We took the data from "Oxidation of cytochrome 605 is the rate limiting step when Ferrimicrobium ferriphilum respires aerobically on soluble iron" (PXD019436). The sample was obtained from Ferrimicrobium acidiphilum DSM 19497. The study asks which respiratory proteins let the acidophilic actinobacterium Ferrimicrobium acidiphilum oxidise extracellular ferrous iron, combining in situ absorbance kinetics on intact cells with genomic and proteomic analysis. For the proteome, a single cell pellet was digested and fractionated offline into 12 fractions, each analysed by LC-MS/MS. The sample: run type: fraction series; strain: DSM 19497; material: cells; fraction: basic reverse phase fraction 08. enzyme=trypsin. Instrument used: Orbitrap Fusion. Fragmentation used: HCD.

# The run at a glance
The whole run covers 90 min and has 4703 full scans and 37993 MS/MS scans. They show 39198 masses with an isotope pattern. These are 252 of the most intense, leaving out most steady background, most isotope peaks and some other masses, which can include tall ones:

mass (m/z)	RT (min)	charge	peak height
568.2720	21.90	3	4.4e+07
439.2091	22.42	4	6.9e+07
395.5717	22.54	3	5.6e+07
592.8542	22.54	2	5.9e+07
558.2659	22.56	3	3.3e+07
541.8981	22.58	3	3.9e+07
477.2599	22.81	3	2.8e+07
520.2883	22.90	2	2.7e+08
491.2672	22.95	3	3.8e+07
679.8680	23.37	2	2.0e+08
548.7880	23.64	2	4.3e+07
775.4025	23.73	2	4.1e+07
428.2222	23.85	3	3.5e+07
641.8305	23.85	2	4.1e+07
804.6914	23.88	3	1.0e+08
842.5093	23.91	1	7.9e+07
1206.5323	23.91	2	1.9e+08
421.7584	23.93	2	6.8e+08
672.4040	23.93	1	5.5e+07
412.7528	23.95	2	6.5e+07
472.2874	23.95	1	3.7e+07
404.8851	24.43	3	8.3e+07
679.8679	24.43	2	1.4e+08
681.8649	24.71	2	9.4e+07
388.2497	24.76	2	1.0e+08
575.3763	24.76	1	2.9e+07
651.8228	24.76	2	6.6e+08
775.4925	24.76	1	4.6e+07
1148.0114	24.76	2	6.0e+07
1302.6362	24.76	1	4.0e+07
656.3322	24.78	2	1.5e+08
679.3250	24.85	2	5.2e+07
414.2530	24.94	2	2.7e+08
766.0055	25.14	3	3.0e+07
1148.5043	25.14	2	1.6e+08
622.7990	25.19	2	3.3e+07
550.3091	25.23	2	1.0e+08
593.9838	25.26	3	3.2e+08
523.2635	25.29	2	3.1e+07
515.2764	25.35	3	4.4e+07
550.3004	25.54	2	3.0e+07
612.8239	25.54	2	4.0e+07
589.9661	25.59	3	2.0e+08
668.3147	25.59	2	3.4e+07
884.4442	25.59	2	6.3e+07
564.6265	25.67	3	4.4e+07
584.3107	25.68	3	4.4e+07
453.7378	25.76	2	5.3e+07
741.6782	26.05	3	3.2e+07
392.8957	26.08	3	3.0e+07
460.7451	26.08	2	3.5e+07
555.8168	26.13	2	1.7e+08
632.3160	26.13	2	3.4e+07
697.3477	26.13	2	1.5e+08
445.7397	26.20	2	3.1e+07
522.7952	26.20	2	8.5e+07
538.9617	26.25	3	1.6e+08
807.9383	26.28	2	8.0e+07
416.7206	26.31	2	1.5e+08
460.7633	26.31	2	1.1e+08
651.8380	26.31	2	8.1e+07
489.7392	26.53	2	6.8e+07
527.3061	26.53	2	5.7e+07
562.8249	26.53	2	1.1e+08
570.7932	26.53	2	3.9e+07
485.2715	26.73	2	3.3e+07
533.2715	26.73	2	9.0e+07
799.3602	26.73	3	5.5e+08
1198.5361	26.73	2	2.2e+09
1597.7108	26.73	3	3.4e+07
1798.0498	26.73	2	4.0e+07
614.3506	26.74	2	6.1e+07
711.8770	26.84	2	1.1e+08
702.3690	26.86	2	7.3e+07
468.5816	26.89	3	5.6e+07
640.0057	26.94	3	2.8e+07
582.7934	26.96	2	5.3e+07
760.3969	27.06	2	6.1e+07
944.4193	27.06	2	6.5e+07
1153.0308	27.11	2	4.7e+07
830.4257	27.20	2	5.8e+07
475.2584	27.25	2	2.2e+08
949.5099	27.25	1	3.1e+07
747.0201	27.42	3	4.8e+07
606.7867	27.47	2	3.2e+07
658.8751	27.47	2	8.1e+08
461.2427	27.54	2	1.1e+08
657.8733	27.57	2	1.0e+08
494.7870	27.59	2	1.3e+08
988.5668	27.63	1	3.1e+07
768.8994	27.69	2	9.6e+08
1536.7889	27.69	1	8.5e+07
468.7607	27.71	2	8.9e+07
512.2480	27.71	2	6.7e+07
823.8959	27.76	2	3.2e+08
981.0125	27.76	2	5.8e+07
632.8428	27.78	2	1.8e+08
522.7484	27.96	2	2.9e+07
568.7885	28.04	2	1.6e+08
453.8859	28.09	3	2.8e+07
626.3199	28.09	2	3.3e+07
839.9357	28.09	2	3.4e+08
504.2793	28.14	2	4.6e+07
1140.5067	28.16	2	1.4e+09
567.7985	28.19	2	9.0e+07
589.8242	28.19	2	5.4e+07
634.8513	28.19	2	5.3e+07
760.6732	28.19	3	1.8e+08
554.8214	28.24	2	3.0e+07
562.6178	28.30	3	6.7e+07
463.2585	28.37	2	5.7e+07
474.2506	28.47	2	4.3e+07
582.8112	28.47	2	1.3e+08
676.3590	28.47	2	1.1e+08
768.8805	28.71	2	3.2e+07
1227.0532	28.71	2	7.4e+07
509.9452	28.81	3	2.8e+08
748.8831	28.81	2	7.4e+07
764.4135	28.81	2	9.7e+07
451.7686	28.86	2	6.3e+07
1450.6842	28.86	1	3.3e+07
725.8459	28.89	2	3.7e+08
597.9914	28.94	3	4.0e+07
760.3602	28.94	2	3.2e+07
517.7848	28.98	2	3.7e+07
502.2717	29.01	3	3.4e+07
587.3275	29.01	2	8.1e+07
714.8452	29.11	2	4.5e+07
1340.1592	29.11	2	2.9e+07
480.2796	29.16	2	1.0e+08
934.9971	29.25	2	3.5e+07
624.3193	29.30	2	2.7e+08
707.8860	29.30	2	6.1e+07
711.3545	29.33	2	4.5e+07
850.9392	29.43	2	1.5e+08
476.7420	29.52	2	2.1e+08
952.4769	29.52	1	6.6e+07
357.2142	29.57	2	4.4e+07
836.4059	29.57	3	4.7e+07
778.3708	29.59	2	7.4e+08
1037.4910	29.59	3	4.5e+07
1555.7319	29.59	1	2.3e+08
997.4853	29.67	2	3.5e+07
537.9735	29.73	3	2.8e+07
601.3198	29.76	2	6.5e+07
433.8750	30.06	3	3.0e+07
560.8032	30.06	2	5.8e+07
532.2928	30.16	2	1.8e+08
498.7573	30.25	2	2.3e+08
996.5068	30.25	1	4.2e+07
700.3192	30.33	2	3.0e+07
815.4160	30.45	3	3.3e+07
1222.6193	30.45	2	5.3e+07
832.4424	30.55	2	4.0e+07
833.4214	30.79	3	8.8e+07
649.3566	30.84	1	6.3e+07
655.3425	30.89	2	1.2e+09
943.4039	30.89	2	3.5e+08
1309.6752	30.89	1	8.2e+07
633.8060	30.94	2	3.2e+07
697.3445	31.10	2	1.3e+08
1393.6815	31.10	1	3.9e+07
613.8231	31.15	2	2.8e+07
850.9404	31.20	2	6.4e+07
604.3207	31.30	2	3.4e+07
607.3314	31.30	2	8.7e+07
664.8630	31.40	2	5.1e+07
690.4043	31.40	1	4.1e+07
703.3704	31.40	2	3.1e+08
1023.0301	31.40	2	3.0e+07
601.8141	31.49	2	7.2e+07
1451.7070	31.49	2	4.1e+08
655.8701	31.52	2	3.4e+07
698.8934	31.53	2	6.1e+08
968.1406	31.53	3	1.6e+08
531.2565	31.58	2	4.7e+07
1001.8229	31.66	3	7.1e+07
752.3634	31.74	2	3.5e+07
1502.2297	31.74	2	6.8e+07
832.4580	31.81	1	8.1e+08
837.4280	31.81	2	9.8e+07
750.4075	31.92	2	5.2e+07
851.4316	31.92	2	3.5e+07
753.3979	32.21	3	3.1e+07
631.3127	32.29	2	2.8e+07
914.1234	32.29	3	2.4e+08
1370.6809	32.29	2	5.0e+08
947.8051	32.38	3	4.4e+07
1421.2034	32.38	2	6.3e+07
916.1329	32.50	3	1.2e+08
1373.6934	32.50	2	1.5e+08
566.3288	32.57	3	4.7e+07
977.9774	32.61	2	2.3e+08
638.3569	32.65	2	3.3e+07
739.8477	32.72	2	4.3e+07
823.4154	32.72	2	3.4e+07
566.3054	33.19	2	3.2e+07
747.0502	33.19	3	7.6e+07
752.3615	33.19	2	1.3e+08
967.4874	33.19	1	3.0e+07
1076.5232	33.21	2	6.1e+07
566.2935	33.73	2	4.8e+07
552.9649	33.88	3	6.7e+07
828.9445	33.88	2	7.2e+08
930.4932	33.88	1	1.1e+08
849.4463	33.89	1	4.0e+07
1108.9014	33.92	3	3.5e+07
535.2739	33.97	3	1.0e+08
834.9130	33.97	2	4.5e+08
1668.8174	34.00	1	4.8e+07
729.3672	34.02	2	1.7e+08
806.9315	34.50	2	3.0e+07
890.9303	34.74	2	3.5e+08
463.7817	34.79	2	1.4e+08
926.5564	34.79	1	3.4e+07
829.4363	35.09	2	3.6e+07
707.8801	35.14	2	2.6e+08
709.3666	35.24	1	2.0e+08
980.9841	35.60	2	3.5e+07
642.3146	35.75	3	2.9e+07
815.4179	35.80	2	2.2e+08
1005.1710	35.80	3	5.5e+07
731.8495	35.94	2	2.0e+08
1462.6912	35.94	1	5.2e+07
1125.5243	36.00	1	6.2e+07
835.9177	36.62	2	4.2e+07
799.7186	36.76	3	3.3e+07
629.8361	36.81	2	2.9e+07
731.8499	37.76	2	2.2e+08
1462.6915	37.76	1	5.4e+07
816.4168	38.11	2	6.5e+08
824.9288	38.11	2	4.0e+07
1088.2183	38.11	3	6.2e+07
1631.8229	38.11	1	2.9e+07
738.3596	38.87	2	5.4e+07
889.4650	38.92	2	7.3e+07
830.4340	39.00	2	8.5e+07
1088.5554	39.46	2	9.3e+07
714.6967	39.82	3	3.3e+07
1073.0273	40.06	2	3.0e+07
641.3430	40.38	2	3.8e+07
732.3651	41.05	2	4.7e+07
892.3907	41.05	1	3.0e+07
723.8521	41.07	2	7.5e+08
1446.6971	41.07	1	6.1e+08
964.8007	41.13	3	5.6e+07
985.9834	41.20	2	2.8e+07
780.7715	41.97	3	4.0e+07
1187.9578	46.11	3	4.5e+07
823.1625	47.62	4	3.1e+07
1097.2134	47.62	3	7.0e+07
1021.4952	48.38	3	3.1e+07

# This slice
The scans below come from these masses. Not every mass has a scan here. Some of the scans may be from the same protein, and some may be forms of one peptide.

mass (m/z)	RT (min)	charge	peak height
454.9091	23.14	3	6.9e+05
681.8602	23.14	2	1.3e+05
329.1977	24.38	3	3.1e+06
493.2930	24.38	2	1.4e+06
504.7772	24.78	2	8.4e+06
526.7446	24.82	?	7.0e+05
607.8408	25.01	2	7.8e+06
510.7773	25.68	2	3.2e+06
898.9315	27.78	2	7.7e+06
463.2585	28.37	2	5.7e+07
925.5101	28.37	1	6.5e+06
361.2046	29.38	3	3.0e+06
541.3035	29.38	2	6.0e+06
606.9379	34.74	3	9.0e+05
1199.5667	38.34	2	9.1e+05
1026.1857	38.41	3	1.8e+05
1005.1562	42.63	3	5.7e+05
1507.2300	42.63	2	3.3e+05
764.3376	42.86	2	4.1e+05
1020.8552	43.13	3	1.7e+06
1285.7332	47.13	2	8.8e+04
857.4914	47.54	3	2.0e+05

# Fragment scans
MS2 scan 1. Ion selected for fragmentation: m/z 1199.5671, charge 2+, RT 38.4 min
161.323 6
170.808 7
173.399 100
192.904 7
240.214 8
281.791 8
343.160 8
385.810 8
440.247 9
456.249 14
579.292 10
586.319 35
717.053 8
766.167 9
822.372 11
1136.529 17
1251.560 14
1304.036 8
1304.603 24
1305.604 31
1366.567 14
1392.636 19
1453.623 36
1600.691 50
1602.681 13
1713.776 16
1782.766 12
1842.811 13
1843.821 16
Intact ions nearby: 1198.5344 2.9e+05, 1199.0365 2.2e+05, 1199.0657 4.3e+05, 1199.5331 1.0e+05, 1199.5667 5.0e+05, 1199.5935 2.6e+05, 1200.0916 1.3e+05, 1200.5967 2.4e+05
Possible sequences: {"LVDAGVEIFSDDGSGIQDSSVMR via the M+1 peak": "90%"}
Fragment ions: 1600.691 -> y15; 1453.623 -> y14; 1136.529 -> y11; 1713.776 -> y16; 1843.821 -> y17+i; 1251.560 -> y12; 456.249 -> b5; 1842.811 -> y17; 822.372 -> y7; 579.292 -> y5; 343.160 -> internal VDAG

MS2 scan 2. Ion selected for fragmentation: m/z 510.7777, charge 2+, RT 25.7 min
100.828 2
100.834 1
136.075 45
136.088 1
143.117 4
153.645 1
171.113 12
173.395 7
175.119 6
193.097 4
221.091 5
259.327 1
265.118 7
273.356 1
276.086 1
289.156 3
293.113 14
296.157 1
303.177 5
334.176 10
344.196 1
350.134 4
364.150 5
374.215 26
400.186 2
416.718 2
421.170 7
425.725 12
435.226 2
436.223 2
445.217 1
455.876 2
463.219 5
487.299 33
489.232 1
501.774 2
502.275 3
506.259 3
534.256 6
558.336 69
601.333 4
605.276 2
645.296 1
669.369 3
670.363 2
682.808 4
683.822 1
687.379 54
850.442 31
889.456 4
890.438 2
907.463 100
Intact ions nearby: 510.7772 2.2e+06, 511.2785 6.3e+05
Possible sequences: {"IGYEALAQR": "99%"}
Fragment ions: 907.463 -> y8; 558.336 -> y5; 687.379 -> y6; 136.075 -> immonium Y; 487.299 -> y4; 850.442 -> y7; 374.215 -> y3; 293.113 -> internal YE; 425.725 -> y7^2; 171.113 -> b2; 334.176 -> b3; 421.170 -> internal GYEA; 265.118 -> internal YE-CO; 175.119 -> y1; 534.256 -> b5; 463.219 -> b4; 221.091 -> internal GY; 303.177 -> y2; 364.150 -> internal YEA; 350.134 -> internal GYE; 193.097 -> internal GY-CO; 889.456 -> y8-H2O; 143.117 -> a2; 669.369 -> y6-H2O; 506.259 -> a5; 502.275 -> parent-H2O^2+i; 890.438 -> y8-NH3; 435.226 -> a4; 501.774 -> parent-H2O^2; 416.718 -> y7-H2O^2; 344.196 -> y6^2

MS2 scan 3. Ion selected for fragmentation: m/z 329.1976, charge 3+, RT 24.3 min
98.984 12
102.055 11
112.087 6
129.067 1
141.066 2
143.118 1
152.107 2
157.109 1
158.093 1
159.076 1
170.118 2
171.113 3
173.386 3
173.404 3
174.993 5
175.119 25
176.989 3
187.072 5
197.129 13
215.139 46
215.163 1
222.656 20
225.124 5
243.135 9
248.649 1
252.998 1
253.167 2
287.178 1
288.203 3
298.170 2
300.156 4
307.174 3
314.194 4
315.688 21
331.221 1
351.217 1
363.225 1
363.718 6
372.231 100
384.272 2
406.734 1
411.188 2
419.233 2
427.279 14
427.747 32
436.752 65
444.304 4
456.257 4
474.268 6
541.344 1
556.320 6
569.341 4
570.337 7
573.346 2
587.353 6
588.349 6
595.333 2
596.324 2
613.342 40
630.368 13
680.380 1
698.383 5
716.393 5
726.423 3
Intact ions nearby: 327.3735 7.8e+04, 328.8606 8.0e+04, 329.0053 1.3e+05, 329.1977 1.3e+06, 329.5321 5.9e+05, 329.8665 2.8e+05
Possible sequences: {"LELGELRR": "99%"}
Fragment ions: 372.231 -> y6^2; 436.752 -> y7^2; 215.139 -> a2; 613.342 -> y5-NH3; 427.747 -> y7-H2O^2; 175.119 -> y1; 315.688 -> y5^2; 222.656 -> y3^2; 427.279 -> y3-NH3; 630.368 -> y5; 102.055 -> immonium E; 243.135 -> b2; 112.087 -> immonium R-NH3; 363.718 -> y6-NH3^2; 556.320 -> y4-NH3; 187.072 -> internal GE; 225.124 -> b2-H2O; 314.194 -> y2-NH3; 444.304 -> y3; 456.257 -> internal GELR; 300.156 -> internal ELG; 171.113 -> internal LG; 726.423 -> y6-NH3; 307.174 -> y5-NH3^2; 573.346 -> y4; 363.225 -> y6-H2O^2; 159.076 -> internal GE-CO; 287.178 -> y4^2; 143.118 -> internal LG-CO; 331.221 -> y2; 158.093 -> y1-NH3; 157.109 -> y1-H2O

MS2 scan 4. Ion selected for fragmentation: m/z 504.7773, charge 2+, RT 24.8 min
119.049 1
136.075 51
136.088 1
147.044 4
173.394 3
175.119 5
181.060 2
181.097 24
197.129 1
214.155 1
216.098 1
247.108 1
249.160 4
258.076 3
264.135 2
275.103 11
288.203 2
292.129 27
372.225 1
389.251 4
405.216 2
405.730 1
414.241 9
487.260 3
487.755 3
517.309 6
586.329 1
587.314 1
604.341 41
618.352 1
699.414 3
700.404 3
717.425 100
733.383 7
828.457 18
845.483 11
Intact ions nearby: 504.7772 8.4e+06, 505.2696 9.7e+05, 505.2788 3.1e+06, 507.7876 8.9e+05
Possible sequences: {"YQLSQTLR": "99%"}
Fragment ions: 717.425 -> y6; 136.075 -> immonium Y; 604.341 -> y5; 292.129 -> b2; 828.457 -> y7-NH3; 845.483 -> y7; 275.103 -> b2-NH3; 414.241 -> y7-H2O^2; 517.309 -> y4; 175.119 -> y1; 389.251 -> y3; 700.404 -> y6-NH3; 699.414 -> y6-H2O; 405.216 -> b3; 264.135 -> a2; 288.203 -> y2; 587.314 -> y5-NH3; 372.225 -> y3-NH3; 586.329 -> y5-H2O; 216.098 -> internal SQ

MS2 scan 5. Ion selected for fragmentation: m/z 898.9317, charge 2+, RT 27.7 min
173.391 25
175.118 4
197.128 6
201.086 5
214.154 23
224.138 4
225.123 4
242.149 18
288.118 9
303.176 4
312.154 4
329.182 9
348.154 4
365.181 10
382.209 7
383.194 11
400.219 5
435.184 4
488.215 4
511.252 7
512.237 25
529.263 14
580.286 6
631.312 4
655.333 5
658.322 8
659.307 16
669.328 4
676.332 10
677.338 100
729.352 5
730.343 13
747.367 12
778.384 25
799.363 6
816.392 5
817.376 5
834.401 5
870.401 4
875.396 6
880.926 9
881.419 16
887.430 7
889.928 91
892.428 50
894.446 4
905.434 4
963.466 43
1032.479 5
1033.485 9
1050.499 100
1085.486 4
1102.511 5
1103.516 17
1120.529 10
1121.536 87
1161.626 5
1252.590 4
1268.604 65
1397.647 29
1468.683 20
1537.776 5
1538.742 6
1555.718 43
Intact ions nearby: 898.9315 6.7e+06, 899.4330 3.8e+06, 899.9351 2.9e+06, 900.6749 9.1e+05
Possible sequences: {"QLSAEFASANTPGGYQR": "99%"}
Fragment ions: 1050.499 -> y10; 677.338 -> y6; 889.928 -> parent-H2O^2; 1121.536 -> y11; 1268.604 -> y12; 892.428 -> y8; 1555.718 -> y15; 963.466 -> y9; 1397.647 -> y13; 778.384 -> y7; 512.237 -> b5-NH3; 214.154 -> a2; 1468.683 -> y14; 242.149 -> b2; 659.307 -> b6-NH3; 529.263 -> b5; 730.343 -> b7-NH3; 747.367 -> b7; 383.194 -> b4-NH3; 676.332 -> b6; 1120.529 -> b11; 288.118 -> internal SAE; 329.182 -> b3; 658.322 -> b6-H2O; 887.430 -> b9-H2O; 382.209 -> b4-H2O; 511.252 -> b5-H2O; 875.396 -> y8-NH3; 580.286 -> y5; 816.392 -> b8-H2O; 1102.511 -> b11-H2O; 201.086 -> internal AE; 1032.479 -> y10-H2O; 729.352 -> b7-H2O; 834.401 -> b8; 817.376 -> b8-NH3; 400.219 -> b4; 303.176 -> y2; 905.434 -> b9; 175.118 -> y1; 225.123 -> b2-NH3; 224.138 -> b2-H2O; 348.154 -> internal AEF; 312.154 -> b3-NH3

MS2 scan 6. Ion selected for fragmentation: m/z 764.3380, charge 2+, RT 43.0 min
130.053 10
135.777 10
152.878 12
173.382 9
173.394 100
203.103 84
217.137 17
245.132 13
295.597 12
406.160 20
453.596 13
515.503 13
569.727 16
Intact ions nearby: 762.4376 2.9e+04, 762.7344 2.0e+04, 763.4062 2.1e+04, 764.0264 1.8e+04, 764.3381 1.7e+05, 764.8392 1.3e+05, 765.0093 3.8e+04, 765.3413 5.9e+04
Possible sequences: {"MIFEEFEGNLDPS": "60%"}
Fragment ions: 203.103 -> y2; 406.160 -> internal FEE; 217.137 -> a2; 245.132 -> b2

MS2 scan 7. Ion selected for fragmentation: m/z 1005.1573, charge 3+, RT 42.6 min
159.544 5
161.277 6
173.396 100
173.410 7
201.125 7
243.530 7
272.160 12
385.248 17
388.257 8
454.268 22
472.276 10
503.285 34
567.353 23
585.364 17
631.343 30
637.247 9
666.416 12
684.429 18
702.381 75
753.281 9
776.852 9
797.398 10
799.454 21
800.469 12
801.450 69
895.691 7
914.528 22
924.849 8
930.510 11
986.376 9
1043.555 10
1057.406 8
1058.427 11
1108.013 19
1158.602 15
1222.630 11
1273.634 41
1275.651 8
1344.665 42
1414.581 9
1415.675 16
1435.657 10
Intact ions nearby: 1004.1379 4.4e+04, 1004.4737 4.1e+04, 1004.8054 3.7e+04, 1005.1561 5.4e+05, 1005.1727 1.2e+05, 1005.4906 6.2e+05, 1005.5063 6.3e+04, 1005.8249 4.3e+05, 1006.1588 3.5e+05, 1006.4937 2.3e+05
Possible sequences: {"TVALSIVDPSSYSDYAADDEIVAQDLQK": "99%"}
Fragment ions: 702.381 -> y6; 801.450 -> y7; 1344.665 -> y12; 1273.634 -> y11; 503.285 -> y4; 631.343 -> y5; 567.353 -> b6-H2O; 454.268 -> b5-H2O; 914.528 -> y8; 799.454 -> b8; 1108.013 -> y20^2; 684.429 -> b7; 385.248 -> b4; 585.364 -> b6; 1158.602 -> y10; 272.160 -> b3; 666.416 -> b7-H2O; 1043.555 -> y9; 472.276 -> b5; 637.247 -> internal PSSYSD; 388.257 -> y3; 201.125 -> b2

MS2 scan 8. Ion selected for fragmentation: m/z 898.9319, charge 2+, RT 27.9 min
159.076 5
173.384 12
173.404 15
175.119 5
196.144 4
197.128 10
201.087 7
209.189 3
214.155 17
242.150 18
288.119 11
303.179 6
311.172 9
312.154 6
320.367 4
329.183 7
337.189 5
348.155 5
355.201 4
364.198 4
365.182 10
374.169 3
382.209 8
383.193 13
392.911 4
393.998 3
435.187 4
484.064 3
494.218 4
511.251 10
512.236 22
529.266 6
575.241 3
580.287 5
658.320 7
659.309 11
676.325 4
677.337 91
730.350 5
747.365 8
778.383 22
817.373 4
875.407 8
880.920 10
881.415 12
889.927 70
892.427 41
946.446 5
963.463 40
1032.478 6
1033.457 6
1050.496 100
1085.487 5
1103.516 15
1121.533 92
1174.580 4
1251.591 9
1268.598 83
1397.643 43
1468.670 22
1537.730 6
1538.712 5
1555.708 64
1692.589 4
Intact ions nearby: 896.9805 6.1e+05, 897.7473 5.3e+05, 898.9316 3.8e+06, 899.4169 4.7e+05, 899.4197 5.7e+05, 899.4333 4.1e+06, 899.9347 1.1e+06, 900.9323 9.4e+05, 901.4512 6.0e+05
The same precursor as scan 5 and at about the same time. The peaks in common include that scan's y8, y9, y10, y11, y12, y13, y14 and y15.
Possible sequences: {"QLSAEFASANTPGGYQR": "99%"}
Fragment ions: 1050.496 -> y10; 1121.533 -> y11; 677.337 -> y6; 1268.598 -> y12; 889.927 -> parent-H2O^2; 1555.708 -> y15; 1397.643 -> y13; 892.427 -> y8; 963.463 -> y9; 1468.670 -> y14; 512.236 -> b5-NH3; 778.383 -> y7; 242.150 -> b2; 214.155 -> a2; 383.193 -> b4-NH3; 659.309 -> b6-NH3; 288.119 -> internal SAE; 511.251 -> b5-H2O; 311.172 -> b3-H2O; 382.209 -> b4-H2O; 747.365 -> b7; 875.407 -> y8-NH3; 329.183 -> b3; 658.320 -> b6-H2O; 201.087 -> internal AE; 303.179 -> y2; 312.154 -> b3-NH3; 1032.478 -> y10-H2O; 529.266 -> b5; 175.119 -> y1; 159.076 -> internal SA; 946.446 -> y9-NH3; 580.287 -> y5; 348.155 -> internal AEF; 676.325 -> b6; 817.373 -> b8-NH3; 435.187 -> internal SAEF; 374.169 -> internal SANT

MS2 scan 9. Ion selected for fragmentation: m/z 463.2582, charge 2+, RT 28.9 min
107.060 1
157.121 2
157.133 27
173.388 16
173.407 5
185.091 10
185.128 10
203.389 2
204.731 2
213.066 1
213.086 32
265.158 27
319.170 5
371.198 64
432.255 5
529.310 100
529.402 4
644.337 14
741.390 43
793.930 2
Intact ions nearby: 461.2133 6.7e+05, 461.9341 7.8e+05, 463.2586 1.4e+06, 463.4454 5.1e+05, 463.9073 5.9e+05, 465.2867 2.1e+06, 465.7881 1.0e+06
Possible sequences: {"ALPDPLSGR": "99%"}
Fragment ions: 529.310 -> y5; 371.198 -> y7^2; 741.390 -> y7; 213.086 -> internal PD; 157.133 -> a2; 265.158 -> y5^2; 644.337 -> y6; 185.128 -> b2; 185.091 -> internal PD-CO; 319.170 -> y3; 432.255 -> y4

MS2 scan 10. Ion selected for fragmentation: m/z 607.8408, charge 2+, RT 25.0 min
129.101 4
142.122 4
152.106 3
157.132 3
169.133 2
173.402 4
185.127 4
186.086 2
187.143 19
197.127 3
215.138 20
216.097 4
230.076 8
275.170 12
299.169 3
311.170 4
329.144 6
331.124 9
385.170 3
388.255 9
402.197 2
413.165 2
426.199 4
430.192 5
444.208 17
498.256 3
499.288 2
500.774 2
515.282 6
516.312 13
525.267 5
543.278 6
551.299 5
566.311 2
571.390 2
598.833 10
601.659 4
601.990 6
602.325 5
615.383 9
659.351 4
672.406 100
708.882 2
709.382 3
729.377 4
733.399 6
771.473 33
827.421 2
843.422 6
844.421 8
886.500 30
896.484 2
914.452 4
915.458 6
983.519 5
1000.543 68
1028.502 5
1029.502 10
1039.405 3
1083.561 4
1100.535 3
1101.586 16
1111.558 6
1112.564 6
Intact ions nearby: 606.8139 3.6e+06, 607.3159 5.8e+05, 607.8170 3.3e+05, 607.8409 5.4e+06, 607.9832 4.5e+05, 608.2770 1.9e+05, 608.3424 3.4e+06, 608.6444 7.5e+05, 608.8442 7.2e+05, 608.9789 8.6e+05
Possible sequences: {"LTNDVGVQIGAK": "99%"}
Fragment ions: 672.406 -> y7; 1000.543 -> y10; 771.473 -> y8; 886.500 -> y9; 215.138 -> b2; 187.143 -> a2; 444.208 -> b4; 1101.586 -> y11; 516.312 -> y5; 275.170 -> y3; 598.833 -> parent-H2O^2; 331.124 -> internal TND; 388.255 -> y4; 615.383 -> y6; 230.076 -> internal ND; 543.278 -> b5; 329.144 -> internal NDV; 515.282 -> a5; 430.192 -> internal TNDV; 551.299 -> y11^2; 983.519 -> y10-NH3; 525.267 -> b5-H2O; 129.101 -> y1-H2O; 216.097 -> internal TN; 426.199 -> b4-H2O; 311.170 -> b3-H2O; 197.127 -> b2-H2O; 299.169 -> internal QIG; 500.774 -> y10^2; 499.288 -> y5-NH3; 827.421 -> b8

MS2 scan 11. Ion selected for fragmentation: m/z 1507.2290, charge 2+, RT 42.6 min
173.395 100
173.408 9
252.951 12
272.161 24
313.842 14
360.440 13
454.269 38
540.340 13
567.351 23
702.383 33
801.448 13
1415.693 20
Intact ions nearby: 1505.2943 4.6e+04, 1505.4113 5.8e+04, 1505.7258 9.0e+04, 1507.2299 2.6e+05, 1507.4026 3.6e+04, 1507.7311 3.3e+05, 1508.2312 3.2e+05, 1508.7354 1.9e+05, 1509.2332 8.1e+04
The same neutral mass as scan 7, at another charge and at about the same time. The peaks in common include scan 7's b3, y6 and y7.
Possible sequences: {"TVALSIVDPSSYSDYAADDEIVAQDLQK": "60%"}
Fragment ions: 454.269 -> b5-H2O; 702.383 -> y6; 272.161 -> b3; 567.351 -> b6-H2O; 1415.693 -> y13; 801.448 -> y7

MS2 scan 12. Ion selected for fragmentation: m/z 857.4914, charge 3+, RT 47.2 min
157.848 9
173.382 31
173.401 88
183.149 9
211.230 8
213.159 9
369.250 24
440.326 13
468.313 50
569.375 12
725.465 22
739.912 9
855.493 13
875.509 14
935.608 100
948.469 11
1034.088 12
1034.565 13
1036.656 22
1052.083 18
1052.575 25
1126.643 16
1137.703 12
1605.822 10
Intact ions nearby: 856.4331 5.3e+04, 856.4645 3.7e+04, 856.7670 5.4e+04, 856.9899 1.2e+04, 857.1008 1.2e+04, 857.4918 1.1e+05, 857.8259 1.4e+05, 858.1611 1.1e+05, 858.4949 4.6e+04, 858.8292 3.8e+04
Possible sequences: {"VIVGVPYFPSSSSITTPLGVAPILR": "90%"}
Fragment ions: 935.608 -> y9; 468.313 -> b5; 369.250 -> b4; 1036.656 -> y10; 725.465 -> y7; 1052.083 -> y20^2; 875.509 -> b8; 440.326 -> a5; 569.375 -> y5; 1137.703 -> y11; 213.159 -> b2

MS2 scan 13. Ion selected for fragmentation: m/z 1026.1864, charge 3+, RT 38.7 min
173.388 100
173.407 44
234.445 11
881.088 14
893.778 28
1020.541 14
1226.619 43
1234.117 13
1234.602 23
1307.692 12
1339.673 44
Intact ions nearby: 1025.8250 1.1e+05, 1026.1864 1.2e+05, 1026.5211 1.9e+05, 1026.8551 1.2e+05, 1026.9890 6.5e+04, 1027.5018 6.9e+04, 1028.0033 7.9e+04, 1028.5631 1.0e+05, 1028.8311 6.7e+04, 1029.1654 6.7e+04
Possible sequences: {"LQGTPIFSM(ox)MTVATAATLPSSHISQSDLR": "30%", "LQGTPIFSMM(ox)TVATAATLPSSHISQSDLR": "30%"}
The fragments leave the site open.
Fragment ions, taking the likeliest candidate: 1339.673 -> y12; 1226.619 -> y11; 1234.117 -> y23^2

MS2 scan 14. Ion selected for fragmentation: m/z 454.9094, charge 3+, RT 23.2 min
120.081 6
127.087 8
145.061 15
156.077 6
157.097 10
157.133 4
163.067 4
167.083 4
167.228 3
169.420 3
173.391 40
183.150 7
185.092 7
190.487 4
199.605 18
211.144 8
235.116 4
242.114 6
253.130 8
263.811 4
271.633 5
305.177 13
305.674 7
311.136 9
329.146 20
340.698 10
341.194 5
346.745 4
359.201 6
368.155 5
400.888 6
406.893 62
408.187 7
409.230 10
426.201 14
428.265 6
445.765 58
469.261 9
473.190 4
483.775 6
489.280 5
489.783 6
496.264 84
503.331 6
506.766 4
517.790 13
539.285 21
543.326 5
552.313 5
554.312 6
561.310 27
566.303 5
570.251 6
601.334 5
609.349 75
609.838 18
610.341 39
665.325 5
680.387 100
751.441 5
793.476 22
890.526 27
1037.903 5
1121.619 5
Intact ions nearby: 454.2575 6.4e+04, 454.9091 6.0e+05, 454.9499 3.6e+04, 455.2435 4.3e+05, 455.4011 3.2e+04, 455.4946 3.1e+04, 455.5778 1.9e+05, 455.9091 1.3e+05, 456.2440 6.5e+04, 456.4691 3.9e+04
Possible sequences: {"SGPSGSPLALSRPH": "99%"}
Fragment ions: 680.387 -> y6; 496.264 -> y4; 609.349 -> y5; 406.893 -> y12^3; 445.765 -> y8^2; 890.526 -> y8; 561.310 -> y11^2; 793.476 -> y7; 539.285 -> internal PSGSPL; 329.146 -> b4; 609.838 -> y12^2; 145.061 -> b2; 426.201 -> internal PSGSP; 305.177 -> y5^2; 517.790 -> y10^2; 340.698 -> y6^2; 409.230 -> y3; 157.097 -> internal PS-CO; 311.136 -> b4-H2O; 211.144 -> internal PL; 253.130 -> y2; 183.150 -> internal PL-CO; 185.092 -> internal PS; 156.077 -> y1; 570.251 -> b7; 489.783 -> y9^2+i; 428.265 -> internal ALSR; 242.114 -> b3; 489.280 -> y9^2; 1121.619 -> y11; 368.155 -> b5-H2O; 665.325 -> b8-H2O; 341.194 -> internal SRP; 473.190 -> b6; 167.083 -> internal PS-H2O

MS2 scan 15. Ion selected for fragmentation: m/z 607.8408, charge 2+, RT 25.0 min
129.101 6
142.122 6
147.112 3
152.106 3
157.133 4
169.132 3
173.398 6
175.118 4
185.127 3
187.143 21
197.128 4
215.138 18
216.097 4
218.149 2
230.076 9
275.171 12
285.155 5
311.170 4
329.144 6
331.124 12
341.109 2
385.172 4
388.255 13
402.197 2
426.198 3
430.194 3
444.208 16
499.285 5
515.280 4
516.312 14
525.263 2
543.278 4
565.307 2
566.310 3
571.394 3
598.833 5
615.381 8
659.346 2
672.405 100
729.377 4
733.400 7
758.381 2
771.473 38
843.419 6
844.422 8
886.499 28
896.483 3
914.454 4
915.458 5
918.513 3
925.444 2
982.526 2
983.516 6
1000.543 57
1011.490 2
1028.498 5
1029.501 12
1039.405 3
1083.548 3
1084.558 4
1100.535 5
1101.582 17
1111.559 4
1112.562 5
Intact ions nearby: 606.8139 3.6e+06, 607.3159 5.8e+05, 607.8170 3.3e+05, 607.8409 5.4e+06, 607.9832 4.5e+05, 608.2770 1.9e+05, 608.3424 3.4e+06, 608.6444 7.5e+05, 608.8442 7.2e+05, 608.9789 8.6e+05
The same precursor as scan 10 and at about the same time. Recurring here: scan 10's y4, y5, y6, y7, y8, y9, y10 and y11.
Possible sequences: {"LTNDVGVQIGAK": "99%"}
Fragment ions: 672.405 -> y7; 1000.543 -> y10; 771.473 -> y8; 886.499 -> y9; 187.143 -> a2; 215.138 -> b2; 1101.582 -> y11; 444.208 -> b4; 516.312 -> y5; 388.255 -> y4; 331.124 -> internal TND; 275.171 -> y3; 230.076 -> internal ND; 615.381 -> y6; 329.144 -> internal NDV; 983.516 -> y10-NH3; 129.101 -> y1-H2O; 499.285 -> y5-NH3; 598.833 -> parent-H2O^2; 285.155 -> internal GVQ; 543.278 -> b5; 515.280 -> a5; 216.097 -> internal TN; 197.128 -> b2-H2O; 1084.558 -> y11-NH3; 311.170 -> b3-H2O; 430.194 -> internal TNDV; 426.198 -> b4-H2O; 147.112 -> y1; 525.263 -> b5-H2O; 218.149 -> y2; 982.526 -> y10-H2O

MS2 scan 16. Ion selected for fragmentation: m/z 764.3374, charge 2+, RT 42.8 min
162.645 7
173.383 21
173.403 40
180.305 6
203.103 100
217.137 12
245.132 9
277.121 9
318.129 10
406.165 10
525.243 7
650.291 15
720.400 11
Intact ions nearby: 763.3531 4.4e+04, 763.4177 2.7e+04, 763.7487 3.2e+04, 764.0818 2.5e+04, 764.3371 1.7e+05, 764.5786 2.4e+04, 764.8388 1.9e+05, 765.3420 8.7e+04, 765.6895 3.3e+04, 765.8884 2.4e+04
Possible sequences: {"MIFEEFEGNLDPS": "90%"}
Fragment ions: 203.103 -> y2; 650.291 -> b5; 217.137 -> a2; 318.129 -> y3; 245.132 -> b2

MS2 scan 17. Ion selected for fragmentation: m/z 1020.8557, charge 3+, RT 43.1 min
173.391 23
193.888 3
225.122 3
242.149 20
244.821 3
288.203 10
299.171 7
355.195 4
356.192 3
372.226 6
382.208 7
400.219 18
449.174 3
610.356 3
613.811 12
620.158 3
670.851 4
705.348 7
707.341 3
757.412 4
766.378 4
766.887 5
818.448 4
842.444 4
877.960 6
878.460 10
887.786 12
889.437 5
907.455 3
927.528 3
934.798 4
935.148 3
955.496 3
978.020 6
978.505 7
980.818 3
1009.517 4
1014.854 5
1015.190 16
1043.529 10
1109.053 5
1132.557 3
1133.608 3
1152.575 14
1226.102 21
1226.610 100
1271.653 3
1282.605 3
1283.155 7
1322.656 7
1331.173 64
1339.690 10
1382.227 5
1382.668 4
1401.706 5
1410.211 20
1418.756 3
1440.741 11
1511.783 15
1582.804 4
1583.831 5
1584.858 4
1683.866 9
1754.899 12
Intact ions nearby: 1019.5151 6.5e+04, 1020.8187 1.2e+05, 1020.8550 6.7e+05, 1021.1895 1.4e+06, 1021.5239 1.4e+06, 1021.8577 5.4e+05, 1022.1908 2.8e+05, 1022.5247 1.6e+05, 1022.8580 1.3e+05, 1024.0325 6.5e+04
Possible sequences: {"LQGTPIFSMMTVATAATLPSSHISQSDLR": "99%"}
Fragment ions: 1226.610 -> y11; 1331.173 -> y25^2; 1226.102 -> y23^2; 1410.211 -> y27^2; 242.149 -> b2; 400.219 -> b4; 1015.190 -> parent-NH3^3; 1511.783 -> y14; 1152.575 -> y22^2; 613.811 -> y11^2; 1754.899 -> y17; 1440.741 -> y13; 1043.529 -> y20^2; 288.203 -> y2; 1339.690 -> y12; 878.460 -> y17^2+i; 1683.866 -> y16; 299.171 -> b3; 382.208 -> b4-H2O; 1322.656 -> y12-NH3; 705.348 -> y6; 978.020 -> y19^2; 877.960 -> y17^2; 372.226 -> a4; 1014.854 -> parent-H2O^3; 1109.053 -> y21^2; 1401.706 -> y27-NH3^2; 1582.804 -> y15; 842.444 -> y16^2; 757.412 -> b7; 818.448 -> y7; 610.356 -> b6; 225.122 -> b2-NH3; 955.496 -> y8

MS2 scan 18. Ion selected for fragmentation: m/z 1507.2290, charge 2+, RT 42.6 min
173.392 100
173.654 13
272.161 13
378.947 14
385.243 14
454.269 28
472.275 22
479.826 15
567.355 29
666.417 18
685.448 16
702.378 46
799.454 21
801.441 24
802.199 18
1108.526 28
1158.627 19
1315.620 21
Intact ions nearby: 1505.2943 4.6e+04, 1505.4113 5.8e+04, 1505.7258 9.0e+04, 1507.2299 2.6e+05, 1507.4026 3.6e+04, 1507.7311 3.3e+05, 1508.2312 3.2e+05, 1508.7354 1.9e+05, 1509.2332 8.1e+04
Same neutral mass as scan 7, in a different charge state and at about the same time. The peaks in common include that scan's b3, b4, b5, b8, y6 and y7.
Possible sequences: {"TVALSIVDPSSYSDYAADDEIVAQDLQK": "60%"}
Fragment ions: 702.378 -> y6; 567.355 -> b6-H2O; 454.269 -> b5-H2O; 801.441 -> y7; 472.275 -> b5; 799.454 -> b8; 666.417 -> b7-H2O; 385.243 -> b4; 272.161 -> b3

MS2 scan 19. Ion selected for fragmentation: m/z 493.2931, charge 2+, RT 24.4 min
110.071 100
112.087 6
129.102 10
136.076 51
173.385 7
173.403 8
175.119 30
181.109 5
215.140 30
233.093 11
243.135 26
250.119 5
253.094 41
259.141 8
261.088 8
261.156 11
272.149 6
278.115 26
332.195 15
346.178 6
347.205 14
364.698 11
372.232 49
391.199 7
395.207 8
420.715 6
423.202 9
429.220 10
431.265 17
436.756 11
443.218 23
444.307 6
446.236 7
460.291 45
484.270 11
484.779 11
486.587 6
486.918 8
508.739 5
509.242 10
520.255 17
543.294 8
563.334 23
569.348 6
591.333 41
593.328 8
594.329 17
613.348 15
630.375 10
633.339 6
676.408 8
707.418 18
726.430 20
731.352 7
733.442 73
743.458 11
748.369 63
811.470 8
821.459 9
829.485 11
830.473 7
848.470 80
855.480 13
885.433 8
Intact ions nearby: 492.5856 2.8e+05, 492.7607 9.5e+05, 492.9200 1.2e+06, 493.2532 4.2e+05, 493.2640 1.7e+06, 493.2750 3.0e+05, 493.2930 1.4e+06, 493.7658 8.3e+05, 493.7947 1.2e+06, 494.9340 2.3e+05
Same neutral mass as scan 3, at another charge and at about the same time. The peaks in common include that scan's b2, y1, y3, y5, y6^2 and y7^2.
Possible sequences: {"LELGELRR": "95%"}
Fragment ions: 372.232 -> y6^2; 175.119 -> y1; 215.140 -> a2; 243.135 -> b2; 726.430 -> y6-NH3; 613.348 -> y5-NH3; 855.480 -> y7-NH3; 743.458 -> y6; 484.779 -> parent-NH3^2; 436.756 -> y7^2; 630.375 -> y5; 811.470 -> b7; 444.307 -> y3; 112.087 -> immonium R-NH3
Probable second peptide in the scan: HDGIAVFAR (2+), giving 253.094 -> b2; 423.202 -> b4; 563.334 -> y5; 733.442 -> y7; 848.470 -> y8

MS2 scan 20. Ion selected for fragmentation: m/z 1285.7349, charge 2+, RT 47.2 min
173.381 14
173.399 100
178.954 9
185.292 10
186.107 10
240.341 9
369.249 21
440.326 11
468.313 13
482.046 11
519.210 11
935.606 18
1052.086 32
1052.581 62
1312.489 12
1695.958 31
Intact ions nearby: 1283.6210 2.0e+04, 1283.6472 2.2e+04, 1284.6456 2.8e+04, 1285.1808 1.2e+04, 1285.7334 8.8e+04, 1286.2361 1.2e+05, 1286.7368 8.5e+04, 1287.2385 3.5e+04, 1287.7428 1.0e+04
The same neutral mass as scan 12, at another charge and at about the same time. The peaks in common include that scan's b4, b5, y9 and y20^2.
Possible sequences: {"VIVGVPYFPSSSSITTPLGVAPILR": "60%"}
Fragment ions: 1052.581 -> y20^2+i; 1052.086 -> y20^2; 1695.958 -> y17; 369.249 -> b4; 935.606 -> y9; 468.313 -> b5; 440.326 -> a5

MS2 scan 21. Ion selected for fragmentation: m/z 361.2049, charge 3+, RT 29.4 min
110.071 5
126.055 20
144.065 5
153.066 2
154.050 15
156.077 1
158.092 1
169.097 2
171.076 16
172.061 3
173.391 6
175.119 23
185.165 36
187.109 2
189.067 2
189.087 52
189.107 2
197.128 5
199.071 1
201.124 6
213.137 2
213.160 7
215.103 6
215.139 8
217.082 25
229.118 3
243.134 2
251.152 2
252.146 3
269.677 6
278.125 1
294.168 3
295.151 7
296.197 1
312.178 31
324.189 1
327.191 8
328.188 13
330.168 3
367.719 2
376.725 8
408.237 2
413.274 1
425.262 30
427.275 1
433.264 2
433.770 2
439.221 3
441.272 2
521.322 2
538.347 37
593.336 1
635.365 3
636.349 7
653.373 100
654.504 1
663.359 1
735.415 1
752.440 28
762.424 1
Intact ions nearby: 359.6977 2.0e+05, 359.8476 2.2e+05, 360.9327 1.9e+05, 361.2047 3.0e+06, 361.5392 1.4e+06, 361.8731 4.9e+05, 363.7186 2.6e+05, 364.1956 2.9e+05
Possible sequences: {"SELVDLIHR": "99%"}
Fragment ions: 653.373 -> y5; 189.087 -> a2; 538.347 -> y4; 185.165 -> internal LV-CO; 312.178 -> y2; 425.262 -> y3; 752.440 -> y6; 217.082 -> b2; 175.119 -> y1; 328.188 -> internal LVD; 376.725 -> y6^2; 327.191 -> y5^2; 215.139 -> internal EL-CO; 213.160 -> internal LV; 636.349 -> y5-NH3; 295.151 -> y2-NH3; 215.103 -> internal VD; 201.124 -> internal DL-CO; 269.677 -> y4^2; 110.071 -> immonium H; 330.168 -> b3; 294.168 -> y2-H2O; 229.118 -> internal DL; 635.365 -> y5-H2O; 243.134 -> internal EL; 187.109 -> internal VD-CO; 441.272 -> internal LVDL; 408.237 -> y3-NH3; 433.770 -> y7^2+i; 521.322 -> y4-NH3; 213.137 -> y3^2; 367.719 -> y6-H2O^2; 251.152 -> internal IH; 433.264 -> y7^2; 199.071 -> b2-H2O; 735.415 -> y6-NH3; 158.092 -> y1-NH3

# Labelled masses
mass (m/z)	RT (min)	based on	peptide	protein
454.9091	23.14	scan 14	SGPSGSPLALSRPH	Uncharacterized protein (A0A0D8FT46)
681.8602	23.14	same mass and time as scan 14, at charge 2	SGPSGSPLALSRPH	Uncharacterized protein (A0A0D8FT46)
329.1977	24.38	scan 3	LELGELRR	Uncharacterized protein (A0A0D8FT46)
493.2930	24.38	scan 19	LELGELRR	Uncharacterized protein (A0A0D8FT46)
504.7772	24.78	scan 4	YQLSQTLR	Uncharacterized protein (A0A0D8FT46)
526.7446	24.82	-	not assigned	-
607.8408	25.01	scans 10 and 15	LTNDVGVQIGAK	Uncharacterized protein (A0A0D8FT46)
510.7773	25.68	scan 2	IGYEALAQR	kgd
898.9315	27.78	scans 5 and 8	QLSAEFASANTPGGYQR	Uncharacterized protein (A0A0D8FT46)
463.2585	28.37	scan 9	ALPDPLSGR	Uncharacterized protein (A0A0D8FPM5)
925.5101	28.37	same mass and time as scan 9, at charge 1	ALPDPLSGR	Uncharacterized protein (A0A0D8FPM5)
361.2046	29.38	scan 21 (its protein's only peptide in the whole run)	SELVDLIHR	metF (rests on one peptide)
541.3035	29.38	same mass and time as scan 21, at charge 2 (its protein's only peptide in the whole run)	SELVDLIHR	metF (rests on one peptide)
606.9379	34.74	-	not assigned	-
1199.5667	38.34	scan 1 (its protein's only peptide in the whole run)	LVDAGVEIFSDDGSGIQDSSVMR via the M+1 peak	pyrC (rests on one peptide)
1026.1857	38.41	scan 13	LQGTPIFSM(ox)MTVATAATLPSSHISQSDLR (only a guess)	Uncharacterized protein (A0A0D8FT46), if the peptide is right
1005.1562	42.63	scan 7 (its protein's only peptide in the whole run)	TVALSIVDPSSYSDYAADDEIVAQDLQK	nikA (rests on one peptide)
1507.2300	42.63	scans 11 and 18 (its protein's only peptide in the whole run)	TVALSIVDPSSYSDYAADDEIVAQDLQK (uncertain)	nikA, if the peptide is right (rests on one peptide)
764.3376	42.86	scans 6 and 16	MIFEEFEGNLDPS	kgd
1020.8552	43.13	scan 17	LQGTPIFSMMTVATAATLPSSHISQSDLR	Uncharacterized protein (A0A0D8FT46)
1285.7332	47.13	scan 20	VIVGVPYFPSSSSITTPLGVAPILR (uncertain)	Uncharacterized protein (A0A0D8FT46), if the peptide is right
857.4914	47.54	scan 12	VIVGVPYFPSSSSITTPLGVAPILR	Uncharacterized protein (A0A0D8FT46)

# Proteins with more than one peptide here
- Scans 2 and 16: 2 peptides of Multifunctional 2-oxoglutarate metabolism enzyme (kgd, A0A0D8FS52). These scans cover residues 619-631 and 1178-1186 of its 1289 residues. Scan 6 may belong here too.
- Scans 3, 4, 5, 8, 10, 12, 14, 15, 17 and 19: 7 peptides of Uncharacterized protein (FEAC_18150, A0A0D8FT46). These scans cover residues 35-46, 75-96, 145-169, 273-280, 321-337 and 379-407 of its 609 residues. Scans 13 and 20 may belong here too.